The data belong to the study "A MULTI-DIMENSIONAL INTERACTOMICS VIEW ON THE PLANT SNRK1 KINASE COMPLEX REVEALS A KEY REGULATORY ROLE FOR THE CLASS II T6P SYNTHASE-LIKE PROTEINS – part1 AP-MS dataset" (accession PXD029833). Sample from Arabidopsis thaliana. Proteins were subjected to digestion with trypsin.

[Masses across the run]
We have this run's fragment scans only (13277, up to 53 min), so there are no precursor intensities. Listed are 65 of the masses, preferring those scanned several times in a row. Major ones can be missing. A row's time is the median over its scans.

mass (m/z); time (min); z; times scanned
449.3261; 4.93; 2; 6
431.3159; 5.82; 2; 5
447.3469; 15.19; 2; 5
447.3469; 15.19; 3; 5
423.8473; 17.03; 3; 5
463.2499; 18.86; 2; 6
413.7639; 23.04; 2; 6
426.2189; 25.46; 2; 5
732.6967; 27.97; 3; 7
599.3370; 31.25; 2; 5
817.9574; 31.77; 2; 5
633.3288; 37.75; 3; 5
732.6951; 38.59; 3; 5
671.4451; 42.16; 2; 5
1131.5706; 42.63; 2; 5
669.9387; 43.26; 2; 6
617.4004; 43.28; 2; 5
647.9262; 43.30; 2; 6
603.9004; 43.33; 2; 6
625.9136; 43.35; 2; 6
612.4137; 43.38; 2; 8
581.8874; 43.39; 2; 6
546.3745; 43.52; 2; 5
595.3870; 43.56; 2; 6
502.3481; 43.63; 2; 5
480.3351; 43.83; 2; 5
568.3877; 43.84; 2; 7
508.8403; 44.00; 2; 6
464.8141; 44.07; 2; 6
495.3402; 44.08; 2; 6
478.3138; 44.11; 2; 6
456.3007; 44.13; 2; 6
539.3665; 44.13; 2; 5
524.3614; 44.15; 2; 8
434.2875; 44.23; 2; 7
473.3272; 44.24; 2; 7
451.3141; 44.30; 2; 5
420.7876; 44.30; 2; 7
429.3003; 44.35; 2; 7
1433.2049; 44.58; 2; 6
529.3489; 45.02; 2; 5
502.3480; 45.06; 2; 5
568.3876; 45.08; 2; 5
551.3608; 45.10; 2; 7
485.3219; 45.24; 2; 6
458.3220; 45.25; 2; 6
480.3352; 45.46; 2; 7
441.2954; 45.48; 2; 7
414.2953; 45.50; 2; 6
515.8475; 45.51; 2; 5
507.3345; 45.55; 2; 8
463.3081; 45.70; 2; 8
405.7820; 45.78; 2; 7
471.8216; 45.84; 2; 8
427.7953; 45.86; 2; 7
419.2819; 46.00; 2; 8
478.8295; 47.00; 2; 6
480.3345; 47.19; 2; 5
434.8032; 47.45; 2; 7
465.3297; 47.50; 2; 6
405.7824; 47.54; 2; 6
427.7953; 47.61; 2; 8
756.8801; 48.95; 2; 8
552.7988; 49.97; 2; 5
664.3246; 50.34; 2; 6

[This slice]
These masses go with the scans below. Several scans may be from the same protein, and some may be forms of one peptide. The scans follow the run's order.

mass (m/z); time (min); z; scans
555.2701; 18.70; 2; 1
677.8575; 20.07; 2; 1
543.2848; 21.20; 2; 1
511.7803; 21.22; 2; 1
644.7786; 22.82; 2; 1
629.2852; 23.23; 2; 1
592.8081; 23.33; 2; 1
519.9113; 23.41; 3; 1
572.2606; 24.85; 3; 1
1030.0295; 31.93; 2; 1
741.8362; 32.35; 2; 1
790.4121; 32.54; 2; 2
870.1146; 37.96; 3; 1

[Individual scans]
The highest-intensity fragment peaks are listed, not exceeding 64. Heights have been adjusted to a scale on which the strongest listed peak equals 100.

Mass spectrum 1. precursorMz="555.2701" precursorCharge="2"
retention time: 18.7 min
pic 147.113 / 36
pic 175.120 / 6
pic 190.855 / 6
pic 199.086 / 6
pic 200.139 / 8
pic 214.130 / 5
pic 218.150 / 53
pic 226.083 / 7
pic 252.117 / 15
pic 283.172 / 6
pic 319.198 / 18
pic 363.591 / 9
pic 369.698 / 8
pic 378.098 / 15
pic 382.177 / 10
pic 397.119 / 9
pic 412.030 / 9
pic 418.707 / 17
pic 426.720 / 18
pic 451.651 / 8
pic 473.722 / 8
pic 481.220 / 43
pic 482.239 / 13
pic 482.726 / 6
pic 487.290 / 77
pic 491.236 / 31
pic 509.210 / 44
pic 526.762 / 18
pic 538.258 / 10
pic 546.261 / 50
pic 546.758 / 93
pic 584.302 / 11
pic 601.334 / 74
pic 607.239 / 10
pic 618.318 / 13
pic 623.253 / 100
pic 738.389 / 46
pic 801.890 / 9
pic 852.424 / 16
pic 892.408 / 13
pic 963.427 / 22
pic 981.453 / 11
Candidate: GAENHNPATAK
Reliability: 99%
Identified fragments: 147.113 (y1), 200.139 (y2-H2O), 218.150 (y2), 319.198 (y3), 369.698 (y7^2), 426.720 (y8^2), 482.239 (y9-H2O^2), 482.726 (y9-NH3^2), 487.290 (y5), 491.236 (y9^2), 509.210 (b5), 526.762 (y10^2), 546.261 (p-H2O^2), 546.758 (p-NH3^2), 584.302 (y6-NH3), 601.334 (y6), 623.253 (b6), 738.389 (y7), 852.424 (y8), 963.427 (b10)

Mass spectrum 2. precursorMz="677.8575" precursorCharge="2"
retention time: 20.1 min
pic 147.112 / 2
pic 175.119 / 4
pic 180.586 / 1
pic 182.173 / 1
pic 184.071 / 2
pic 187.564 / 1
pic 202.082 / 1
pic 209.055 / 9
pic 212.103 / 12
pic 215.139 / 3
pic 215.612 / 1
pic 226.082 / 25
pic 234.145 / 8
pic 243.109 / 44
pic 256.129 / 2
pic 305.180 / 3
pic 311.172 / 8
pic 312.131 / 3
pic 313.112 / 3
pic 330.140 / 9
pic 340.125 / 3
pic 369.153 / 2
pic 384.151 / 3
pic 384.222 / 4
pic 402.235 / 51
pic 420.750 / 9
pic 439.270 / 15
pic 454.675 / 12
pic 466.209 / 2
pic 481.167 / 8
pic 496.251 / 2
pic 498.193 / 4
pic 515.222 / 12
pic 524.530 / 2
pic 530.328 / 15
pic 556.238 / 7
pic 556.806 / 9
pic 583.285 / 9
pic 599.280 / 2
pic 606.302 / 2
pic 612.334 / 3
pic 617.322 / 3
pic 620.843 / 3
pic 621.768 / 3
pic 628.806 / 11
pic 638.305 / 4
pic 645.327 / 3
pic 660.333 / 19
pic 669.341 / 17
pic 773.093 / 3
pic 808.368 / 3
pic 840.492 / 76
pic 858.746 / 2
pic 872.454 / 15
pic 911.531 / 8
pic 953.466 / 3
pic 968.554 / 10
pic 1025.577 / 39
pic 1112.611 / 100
Candidate: NQSGGAPNVKPASK
Reliability: 99%
Identified fragments: 147.112 (y1), 184.071 (int SGG-H2O), 202.082 (int SGG), 212.103 (int PN), 226.082 (b2-NH3), 234.145 (y2), 243.109 (b2), 256.129 (int PAS), 305.180 (y3), 311.172 (int PNV), 312.131 (b3-H2O), 313.112 (b3-NH3), 330.140 (b3), 369.153 (b4-H2O), 384.222 (y4-H2O), 402.235 (y4), 420.750 (y8^2), 439.270 (int PNVK), 498.193 (b6-NH3), 515.222 (b6), 530.328 (y5), 556.806 (y12^2), 620.843 (y13^2), 669.341 (p-NH3^2), 808.368 (b9-NH3), 840.492 (y8), 911.531 (y9), 953.466 (b10), 968.554 (y10), 1025.577 (y11), 1112.611 (y12)

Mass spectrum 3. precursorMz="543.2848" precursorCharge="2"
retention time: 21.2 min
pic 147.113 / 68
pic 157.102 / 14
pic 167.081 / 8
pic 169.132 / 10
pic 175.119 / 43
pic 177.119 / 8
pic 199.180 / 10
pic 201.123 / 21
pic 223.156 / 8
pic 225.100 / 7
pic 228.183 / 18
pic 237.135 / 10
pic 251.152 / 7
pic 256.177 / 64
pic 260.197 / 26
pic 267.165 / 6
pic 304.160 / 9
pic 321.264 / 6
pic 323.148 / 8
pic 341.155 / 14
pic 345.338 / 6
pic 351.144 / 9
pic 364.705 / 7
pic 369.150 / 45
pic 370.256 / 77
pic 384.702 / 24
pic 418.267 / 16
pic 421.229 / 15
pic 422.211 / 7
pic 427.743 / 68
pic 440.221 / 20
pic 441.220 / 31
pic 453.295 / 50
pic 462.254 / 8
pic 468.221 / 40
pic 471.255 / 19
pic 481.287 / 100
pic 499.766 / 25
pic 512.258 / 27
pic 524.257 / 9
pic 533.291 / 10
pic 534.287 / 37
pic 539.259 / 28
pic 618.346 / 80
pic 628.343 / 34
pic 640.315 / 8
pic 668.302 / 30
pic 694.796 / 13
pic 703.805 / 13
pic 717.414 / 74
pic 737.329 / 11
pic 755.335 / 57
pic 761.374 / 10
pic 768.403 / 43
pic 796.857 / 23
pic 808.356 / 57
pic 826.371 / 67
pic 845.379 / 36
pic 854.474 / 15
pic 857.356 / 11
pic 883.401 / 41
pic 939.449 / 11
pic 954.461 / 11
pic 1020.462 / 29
Candidate: SGSHVAESALK
Reliability: 99%
Identified fragments: 147.113 (y1), 225.100 (int SH), 237.135 (int HV), 260.197 (y2), 341.155 (a4), 351.144 (b4-H2O), 369.150 (b4), 418.267 (y4), 427.743 (y8^2), 462.254 (y9-H2O^2), 468.221 (b5), 471.255 (y9^2), 499.766 (y10^2), 539.259 (b6), 618.346 (y6), 668.302 (b7), 717.414 (y7), 737.329 (b8-H2O), 755.335 (b8), 808.356 (b9-H2O), 826.371 (b9), 854.474 (y8), 939.449 (b10)

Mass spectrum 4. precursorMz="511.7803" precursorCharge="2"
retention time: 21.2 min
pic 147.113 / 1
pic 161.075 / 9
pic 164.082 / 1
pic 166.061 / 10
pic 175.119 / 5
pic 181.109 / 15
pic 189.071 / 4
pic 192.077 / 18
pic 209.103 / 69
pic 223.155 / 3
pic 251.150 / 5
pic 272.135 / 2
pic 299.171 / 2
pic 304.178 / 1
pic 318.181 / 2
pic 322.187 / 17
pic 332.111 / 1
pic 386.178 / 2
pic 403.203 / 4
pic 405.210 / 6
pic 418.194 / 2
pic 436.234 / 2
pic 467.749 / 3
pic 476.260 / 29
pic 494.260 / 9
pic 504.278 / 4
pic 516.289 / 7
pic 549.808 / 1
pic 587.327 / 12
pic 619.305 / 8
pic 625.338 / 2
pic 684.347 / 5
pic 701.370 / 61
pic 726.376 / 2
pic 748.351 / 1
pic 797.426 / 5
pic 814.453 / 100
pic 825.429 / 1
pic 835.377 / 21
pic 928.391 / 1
Candidate: AHLNAINNR
Reliability: 99%
Identified fragments: 175.119 (y1), 181.109 (a2), 209.103 (b2), 223.155 (int HL-CO), 251.150 (int HL), 272.135 (y2-NH3), 299.171 (int LNA), 304.178 (b3-H2O), 322.187 (b3), 386.178 (y3-NH3), 403.203 (y3), 436.234 (b4), 467.749 (y8-NH3^2), 476.260 (y8^2), 516.289 (y4), 587.327 (y5), 684.347 (y6-NH3), 701.370 (y6), 797.426 (y7-NH3), 814.453 (y7)

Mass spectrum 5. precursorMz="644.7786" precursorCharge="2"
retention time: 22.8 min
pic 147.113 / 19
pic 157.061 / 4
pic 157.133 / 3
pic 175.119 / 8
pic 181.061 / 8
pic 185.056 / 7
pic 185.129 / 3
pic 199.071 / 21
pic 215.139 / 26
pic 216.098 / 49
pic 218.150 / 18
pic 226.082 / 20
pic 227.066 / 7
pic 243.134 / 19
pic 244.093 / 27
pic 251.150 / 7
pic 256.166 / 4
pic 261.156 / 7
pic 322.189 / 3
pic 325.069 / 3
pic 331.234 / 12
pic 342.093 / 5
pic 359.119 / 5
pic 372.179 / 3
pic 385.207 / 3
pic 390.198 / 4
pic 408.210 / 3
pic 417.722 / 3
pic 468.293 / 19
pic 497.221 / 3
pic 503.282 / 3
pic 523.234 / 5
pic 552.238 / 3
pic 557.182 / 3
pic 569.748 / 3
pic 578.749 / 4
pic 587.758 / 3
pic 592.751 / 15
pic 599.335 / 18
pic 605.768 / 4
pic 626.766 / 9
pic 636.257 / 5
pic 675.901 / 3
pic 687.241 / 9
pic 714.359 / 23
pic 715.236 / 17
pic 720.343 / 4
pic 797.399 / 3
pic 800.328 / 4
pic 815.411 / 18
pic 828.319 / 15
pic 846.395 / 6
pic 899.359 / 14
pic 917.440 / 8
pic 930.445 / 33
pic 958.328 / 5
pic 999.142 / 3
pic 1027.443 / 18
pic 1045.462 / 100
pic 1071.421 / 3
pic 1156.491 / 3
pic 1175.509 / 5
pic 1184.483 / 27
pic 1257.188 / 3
Candidate: NEDDTDMHLAK
Reliability: 99%
Identified fragments: 147.113 (y1), 157.133 (int LA-CO), 185.129 (int LA), 216.098 (a2), 218.150 (y2), 226.082 (b2-H2O), 227.066 (b2-NH3), 244.093 (b2), 251.150 (int HL), 322.189 (int HLA), 331.234 (y3), 342.093 (b3-NH3), 359.119 (b3), 408.210 (y7^2), 468.293 (y4), 497.221 (int DMHL), 523.234 (y9^2), 557.182 (b5-H2O), 578.749 (y10-H2O^2), 587.758 (y10^2), 599.335 (y5), 636.257 (p-NH3^2), 714.359 (y6), 797.399 (y7-H2O), 815.411 (y7), 930.445 (y8), 958.328 (b8), 1027.443 (y9-H2O), 1045.462 (y9), 1071.421 (b9), 1156.491 (y10-H2O)

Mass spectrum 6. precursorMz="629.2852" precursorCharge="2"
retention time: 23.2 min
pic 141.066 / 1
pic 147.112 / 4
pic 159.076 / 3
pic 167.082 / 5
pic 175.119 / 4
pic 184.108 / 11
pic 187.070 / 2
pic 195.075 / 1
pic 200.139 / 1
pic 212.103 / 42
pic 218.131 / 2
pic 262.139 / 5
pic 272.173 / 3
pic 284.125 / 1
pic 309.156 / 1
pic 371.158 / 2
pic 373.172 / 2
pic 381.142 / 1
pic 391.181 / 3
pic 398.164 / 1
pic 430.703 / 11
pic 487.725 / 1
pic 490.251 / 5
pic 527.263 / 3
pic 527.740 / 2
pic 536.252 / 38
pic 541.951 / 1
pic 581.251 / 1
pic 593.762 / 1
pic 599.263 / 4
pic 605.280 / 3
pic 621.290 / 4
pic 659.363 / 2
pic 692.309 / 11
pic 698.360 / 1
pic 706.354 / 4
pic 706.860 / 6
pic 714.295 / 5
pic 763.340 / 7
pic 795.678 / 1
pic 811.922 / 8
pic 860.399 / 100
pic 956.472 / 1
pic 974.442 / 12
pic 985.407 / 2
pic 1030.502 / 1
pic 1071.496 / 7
Candidate: ADPNPASDVEDK
Reliability: 99%
Identified fragments: 147.112 (y1), 159.076 (a2), 184.108 (int PN-CO), 187.070 (b2), 212.103 (int PN), 262.139 (y2), 284.125 (b3), 309.156 (int PNP), 371.158 (int PASD), 373.172 (y3-H2O), 381.142 (b4-NH3), 391.181 (y3), 398.164 (b4), 430.703 (y8^2), 487.725 (y9^2), 490.251 (y4), 527.740 (y10-NH3^2), 536.252 (y10^2), 593.762 (y11^2), 599.263 (int PASDVE), 605.280 (y5), 692.309 (y6), 763.340 (y7), 860.399 (y8), 974.442 (y9), 1071.496 (y10)

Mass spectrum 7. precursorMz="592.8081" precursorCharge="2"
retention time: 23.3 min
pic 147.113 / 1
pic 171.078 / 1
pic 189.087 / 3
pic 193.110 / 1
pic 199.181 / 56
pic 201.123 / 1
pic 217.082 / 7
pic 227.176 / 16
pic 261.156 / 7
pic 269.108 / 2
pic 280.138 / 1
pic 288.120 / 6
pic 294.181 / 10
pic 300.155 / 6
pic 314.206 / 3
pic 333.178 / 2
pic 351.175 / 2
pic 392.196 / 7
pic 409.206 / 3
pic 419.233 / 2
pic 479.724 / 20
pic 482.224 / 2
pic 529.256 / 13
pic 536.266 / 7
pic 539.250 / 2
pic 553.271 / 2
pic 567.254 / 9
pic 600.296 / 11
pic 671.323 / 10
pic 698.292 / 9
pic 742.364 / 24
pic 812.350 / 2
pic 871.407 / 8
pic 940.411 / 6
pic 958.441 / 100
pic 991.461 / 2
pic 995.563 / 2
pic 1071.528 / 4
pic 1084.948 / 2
Candidate: LISEAAAHMNK
Reliability: 99%
Identified fragments: 147.113 (y1), 189.087 (int SE-CO), 199.181 (a2), 201.123 (int IS), 217.082 (int SE), 227.176 (b2), 261.156 (y2), 269.108 (int HM), 288.120 (int SEA), 314.206 (b3), 351.175 (int AAAH), 392.196 (y3), 479.724 (y9^2), 529.256 (y4), 536.266 (y10^2), 600.296 (y5), 671.323 (y6), 742.364 (y7), 871.407 (y8), 958.441 (y9), 1071.528 (y10)

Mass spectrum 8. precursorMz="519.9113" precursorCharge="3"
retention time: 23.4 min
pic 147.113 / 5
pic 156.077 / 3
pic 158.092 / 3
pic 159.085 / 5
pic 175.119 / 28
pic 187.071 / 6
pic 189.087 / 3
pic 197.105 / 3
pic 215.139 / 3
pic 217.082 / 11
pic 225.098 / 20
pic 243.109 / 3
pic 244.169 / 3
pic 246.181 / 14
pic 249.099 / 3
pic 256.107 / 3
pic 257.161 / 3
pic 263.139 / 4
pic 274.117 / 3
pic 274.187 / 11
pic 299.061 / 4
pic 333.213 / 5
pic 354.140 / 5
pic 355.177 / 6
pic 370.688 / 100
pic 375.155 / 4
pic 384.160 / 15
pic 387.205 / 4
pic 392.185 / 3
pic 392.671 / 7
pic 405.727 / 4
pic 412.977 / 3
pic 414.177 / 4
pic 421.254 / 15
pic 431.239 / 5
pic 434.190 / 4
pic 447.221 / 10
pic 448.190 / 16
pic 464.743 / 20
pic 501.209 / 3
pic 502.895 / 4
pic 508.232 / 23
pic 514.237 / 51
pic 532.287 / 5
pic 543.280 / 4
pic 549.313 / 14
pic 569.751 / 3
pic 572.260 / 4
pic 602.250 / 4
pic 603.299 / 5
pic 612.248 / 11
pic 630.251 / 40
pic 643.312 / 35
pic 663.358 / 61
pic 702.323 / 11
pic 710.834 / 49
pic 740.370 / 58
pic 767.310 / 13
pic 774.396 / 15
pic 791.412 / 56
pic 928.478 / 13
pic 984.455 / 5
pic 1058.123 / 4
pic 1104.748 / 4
Candidate: HSEFEHQNQFVR
Reliability: 99%
Identified fragments: 158.092 (y1-NH3), 175.119 (y1), 189.087 (int SE-CO), 197.105 (a2), 217.082 (int SE), 225.098 (b2), 243.109 (int QN), 257.161 (y2-NH3), 274.187 (y2), 354.140 (b3), 375.155 (b6-H2O^2), 384.160 (b6^2), 414.177 (int FEH), 421.254 (y3), 448.190 (b7^2), 464.743 (y7^2), 501.209 (b4), 514.237 (p-NH3^3), 532.287 (y4-NH3), 549.313 (y4), 612.248 (b5-H2O), 630.251 (b5), 663.358 (y5), 702.323 (y11-NH3^2), 710.834 (y11^2), 767.310 (b6), 774.396 (y6-NH3), 791.412 (y6), 928.478 (y7)

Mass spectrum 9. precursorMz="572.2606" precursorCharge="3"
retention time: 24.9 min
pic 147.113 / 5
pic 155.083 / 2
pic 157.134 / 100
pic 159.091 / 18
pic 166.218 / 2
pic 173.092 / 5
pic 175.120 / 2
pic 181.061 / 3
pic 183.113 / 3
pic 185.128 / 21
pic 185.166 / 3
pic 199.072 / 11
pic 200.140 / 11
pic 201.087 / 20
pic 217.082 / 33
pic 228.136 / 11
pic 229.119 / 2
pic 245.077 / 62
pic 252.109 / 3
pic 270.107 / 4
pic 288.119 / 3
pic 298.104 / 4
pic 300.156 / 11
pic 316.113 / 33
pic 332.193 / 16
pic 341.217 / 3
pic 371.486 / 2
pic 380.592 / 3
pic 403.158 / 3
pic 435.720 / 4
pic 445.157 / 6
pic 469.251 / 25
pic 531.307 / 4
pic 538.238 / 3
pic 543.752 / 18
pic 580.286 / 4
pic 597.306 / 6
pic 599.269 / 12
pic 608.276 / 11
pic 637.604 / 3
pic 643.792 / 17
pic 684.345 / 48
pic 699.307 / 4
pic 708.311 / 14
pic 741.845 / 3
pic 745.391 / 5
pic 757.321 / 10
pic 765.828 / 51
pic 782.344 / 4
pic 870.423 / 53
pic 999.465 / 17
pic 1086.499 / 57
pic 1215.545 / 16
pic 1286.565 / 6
Candidate: AIDEAESEWSQHNAK
Reliability: 99%
Identified fragments: 147.113 (y1), 157.134 (a2), 159.091 (imm. W), 173.092 (int EA-CO), 185.128 (b2), 199.072 (int ES-H2O), 200.140 (y2-H2O), 201.087 (int EA), 217.082 (int ES), 229.119 (int ID), 245.077 (int DE), 252.109 (int HN), 270.107 (int AES-H2O), 288.119 (int AES), 298.104 (int DEA-H2O), 300.156 (b3), 316.113 (int DEA), 332.193 (y3), 435.720 (y7^2), 445.157 (int DEAE), 469.251 (y4), 543.752 (y9^2), 580.286 (y5-NH3), 597.306 (y5), 599.269 (y10-H2O^2), 608.276 (y10^2), 643.792 (y11^2), 684.345 (y6), 699.307 (y12-H2O^2), 708.311 (y12^2), 757.321 (y13-NH3^2), 765.828 (y13^2), 870.423 (y7), 999.465 (y8), 1086.499 (y9), 1215.545 (y10), 1286.565 (y11)

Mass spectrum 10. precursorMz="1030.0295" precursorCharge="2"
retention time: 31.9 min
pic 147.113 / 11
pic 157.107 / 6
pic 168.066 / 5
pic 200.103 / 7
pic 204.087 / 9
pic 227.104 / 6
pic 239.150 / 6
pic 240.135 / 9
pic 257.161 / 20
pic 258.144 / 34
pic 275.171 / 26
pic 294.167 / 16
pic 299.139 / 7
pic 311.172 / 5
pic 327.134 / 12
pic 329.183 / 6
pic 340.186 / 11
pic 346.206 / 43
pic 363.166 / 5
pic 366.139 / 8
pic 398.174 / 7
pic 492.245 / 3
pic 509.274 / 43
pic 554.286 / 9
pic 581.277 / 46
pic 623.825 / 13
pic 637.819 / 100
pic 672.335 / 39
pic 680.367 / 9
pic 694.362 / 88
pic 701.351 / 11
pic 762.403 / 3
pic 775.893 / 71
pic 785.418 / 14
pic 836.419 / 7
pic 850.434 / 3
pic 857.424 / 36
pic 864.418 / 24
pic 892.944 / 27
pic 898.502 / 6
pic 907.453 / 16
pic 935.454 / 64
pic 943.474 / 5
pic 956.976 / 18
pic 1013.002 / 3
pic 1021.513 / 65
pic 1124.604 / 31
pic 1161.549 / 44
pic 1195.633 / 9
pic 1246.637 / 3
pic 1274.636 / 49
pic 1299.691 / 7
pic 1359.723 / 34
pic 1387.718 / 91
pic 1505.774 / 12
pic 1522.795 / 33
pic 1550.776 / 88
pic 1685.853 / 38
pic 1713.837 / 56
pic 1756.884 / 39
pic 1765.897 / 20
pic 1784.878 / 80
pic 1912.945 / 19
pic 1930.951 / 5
Candidate: none found

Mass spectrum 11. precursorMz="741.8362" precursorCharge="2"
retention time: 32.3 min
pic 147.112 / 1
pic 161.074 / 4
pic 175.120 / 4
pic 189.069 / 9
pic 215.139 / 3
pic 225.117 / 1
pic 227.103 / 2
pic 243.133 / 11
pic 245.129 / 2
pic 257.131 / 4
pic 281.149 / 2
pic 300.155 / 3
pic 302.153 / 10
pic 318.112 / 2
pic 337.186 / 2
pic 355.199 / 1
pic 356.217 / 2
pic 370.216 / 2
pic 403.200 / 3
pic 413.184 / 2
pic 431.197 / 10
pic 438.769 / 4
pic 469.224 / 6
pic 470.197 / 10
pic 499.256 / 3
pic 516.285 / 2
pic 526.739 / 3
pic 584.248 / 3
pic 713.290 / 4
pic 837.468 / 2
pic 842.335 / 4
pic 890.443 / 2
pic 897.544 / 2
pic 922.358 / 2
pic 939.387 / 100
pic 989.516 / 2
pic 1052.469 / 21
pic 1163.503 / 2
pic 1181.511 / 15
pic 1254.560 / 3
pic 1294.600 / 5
Candidate: GMLELPEEDMYR
Reliability: 99%
Identified fragments: 161.074 (a2), 175.120 (y1), 189.069 (b2), 215.139 (int LE-CO), 227.103 (int PE), 243.133 (int LE), 302.153 (b3), 356.217 (int LEL), 403.200 (a4), 413.184 (b4-H2O), 431.197 (b4), 469.224 (y3), 470.197 (y7^2), 526.739 (y8^2), 584.248 (y4), 713.290 (y5), 842.335 (y6), 922.358 (y7-NH3), 939.387 (y7), 1052.469 (y8), 1163.503 (y9-H2O), 1181.511 (y9), 1294.600 (y10)

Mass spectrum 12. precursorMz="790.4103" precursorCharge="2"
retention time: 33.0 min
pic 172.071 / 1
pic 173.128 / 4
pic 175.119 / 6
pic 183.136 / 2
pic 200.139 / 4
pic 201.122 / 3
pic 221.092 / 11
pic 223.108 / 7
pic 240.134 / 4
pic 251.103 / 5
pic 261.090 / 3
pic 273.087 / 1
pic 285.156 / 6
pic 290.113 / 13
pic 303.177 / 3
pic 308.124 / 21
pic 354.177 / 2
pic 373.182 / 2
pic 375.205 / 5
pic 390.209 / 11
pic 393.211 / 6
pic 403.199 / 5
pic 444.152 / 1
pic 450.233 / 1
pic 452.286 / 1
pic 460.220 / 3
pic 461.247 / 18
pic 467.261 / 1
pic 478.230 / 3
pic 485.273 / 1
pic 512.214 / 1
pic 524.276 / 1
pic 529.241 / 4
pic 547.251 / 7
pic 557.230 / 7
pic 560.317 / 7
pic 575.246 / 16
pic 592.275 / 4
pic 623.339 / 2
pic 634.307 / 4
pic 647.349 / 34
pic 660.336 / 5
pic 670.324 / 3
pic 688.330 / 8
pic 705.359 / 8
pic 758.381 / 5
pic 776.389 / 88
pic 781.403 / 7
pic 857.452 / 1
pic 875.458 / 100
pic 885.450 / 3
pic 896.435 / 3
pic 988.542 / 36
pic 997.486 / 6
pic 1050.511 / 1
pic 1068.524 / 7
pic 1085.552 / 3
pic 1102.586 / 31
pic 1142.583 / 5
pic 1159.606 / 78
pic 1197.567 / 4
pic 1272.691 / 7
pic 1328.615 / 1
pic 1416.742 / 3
Candidate: YGSLGNLVESVASQR
Reliability: 99%
Identified fragments: 172.071 (int GN), 173.128 (int SL-CO), 175.119 (y1), 201.122 (int SL), 221.092 (b2), 285.156 (int LGN), 290.113 (b3-H2O), 303.177 (y2), 308.124 (b3), 373.182 (y3-NH3), 390.209 (y3), 403.199 (b4-H2O), 450.233 (a5), 460.220 (b5-H2O), 461.247 (y4), 478.230 (b5), 560.317 (y5), 575.246 (b6-NH3), 592.275 (b6), 647.349 (y6), 688.330 (b7-NH3), 705.359 (b7), 758.381 (y7-H2O), 776.389 (y7), 781.403 (p-H2O^2), 857.452 (y8-H2O), 875.458 (y8), 988.542 (y9), 1085.552 (y10-NH3), 1102.586 (y10), 1142.583 (y11-NH3), 1159.606 (y11), 1272.691 (y12), 1416.742 (y14)

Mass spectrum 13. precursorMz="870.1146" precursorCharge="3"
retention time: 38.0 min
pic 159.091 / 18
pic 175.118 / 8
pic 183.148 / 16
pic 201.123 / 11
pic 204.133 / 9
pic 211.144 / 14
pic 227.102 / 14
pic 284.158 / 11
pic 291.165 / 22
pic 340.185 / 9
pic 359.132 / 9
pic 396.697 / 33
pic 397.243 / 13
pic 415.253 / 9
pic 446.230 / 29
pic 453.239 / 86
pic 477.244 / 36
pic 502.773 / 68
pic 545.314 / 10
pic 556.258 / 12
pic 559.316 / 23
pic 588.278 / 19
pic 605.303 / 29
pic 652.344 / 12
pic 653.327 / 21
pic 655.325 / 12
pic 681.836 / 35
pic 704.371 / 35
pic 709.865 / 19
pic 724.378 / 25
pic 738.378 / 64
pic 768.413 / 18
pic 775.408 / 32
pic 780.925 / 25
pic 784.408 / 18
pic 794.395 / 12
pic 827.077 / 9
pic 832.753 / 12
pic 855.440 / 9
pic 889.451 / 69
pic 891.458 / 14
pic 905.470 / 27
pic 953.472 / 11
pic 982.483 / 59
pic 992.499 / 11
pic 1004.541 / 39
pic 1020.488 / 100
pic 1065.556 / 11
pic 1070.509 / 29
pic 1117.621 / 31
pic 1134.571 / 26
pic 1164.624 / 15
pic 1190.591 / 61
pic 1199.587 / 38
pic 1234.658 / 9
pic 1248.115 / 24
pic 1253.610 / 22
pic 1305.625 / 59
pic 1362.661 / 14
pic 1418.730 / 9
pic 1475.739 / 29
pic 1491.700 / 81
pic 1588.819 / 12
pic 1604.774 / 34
Candidate: LPETEVVHVIWDGIMNAVQWSGK
Reliability: 99%
Identified fragments: 159.091 (imm. W), 183.148 (a2), 204.133 (y2), 211.144 (b2), 227.102 (int PE), 291.165 (y3), 340.185 (b3), 359.132 (int WDG), 453.239 (b8^2), 477.244 (y4), 502.773 (b9^2), 556.258 (int PETEV), 559.316 (b10^2), 588.278 (y5-NH3), 605.303 (y5), 655.325 (int PETEVV), 704.371 (y6), 709.865 (b12^2), 738.378 (b13^2), 768.413 (b7), 775.408 (y7), 889.451 (y8), 905.470 (b8), 1004.541 (b9), 1020.488 (y9), 1117.621 (b10), 1190.591 (y11), 1199.587 (y21^2), 1248.115 (y22^2), 1305.625 (y12), 1418.730 (b12), 1475.739 (b13), 1491.700 (y13), 1588.819 (b14), 1604.774 (y14)

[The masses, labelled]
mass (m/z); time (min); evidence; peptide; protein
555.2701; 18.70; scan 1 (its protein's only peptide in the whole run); GAENHNPATAK; RAE1 (rests on one peptide)
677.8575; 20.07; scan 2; NQSGGAPNVKPASK; APUM23
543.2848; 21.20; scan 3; SGSHVAESALK; APUM23
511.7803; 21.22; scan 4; AHLNAINNR; F14G9.10
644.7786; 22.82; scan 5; NEDDTDMHLAK; F14G9.10
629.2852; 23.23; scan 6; ADPNPASDVEDK; F14G9.10
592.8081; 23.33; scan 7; LISEAAAHMNK; F14G9.10
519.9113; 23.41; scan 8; HSEFEHQNQFVR; APUM23
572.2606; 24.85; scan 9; AIDEAESEWSQHNAK; F14G9.10
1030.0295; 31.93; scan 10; unknown; -
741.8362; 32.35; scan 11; GMLELPEEDMYR; F14G9.10
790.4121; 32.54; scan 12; YGSLGNLVESVASQR; F14G9.10
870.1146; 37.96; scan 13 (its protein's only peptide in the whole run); LPETEVVHVIWDGIMNAVQWSGK; hypothetical protein (A0A7G2E065) (rests on one peptide)

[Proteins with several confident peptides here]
- Scans 2, 3 and 8: 3 peptides of Pumilio homolog 23 (APUM23, Q9C552). These scans cover residues 59-72, 74-85 and 172-182 of its 753 residues.
- Scans 4, 5, 6, 7, 9, 11 and 12: 7 peptides of Uncharacterized protein F14G9.10 (F14G9.10, Q9C7K4). These scans cover residues 205-216, 297-311, 317-325, 389-399, 520-530, 699-713 and 765-776 of its 807 residues.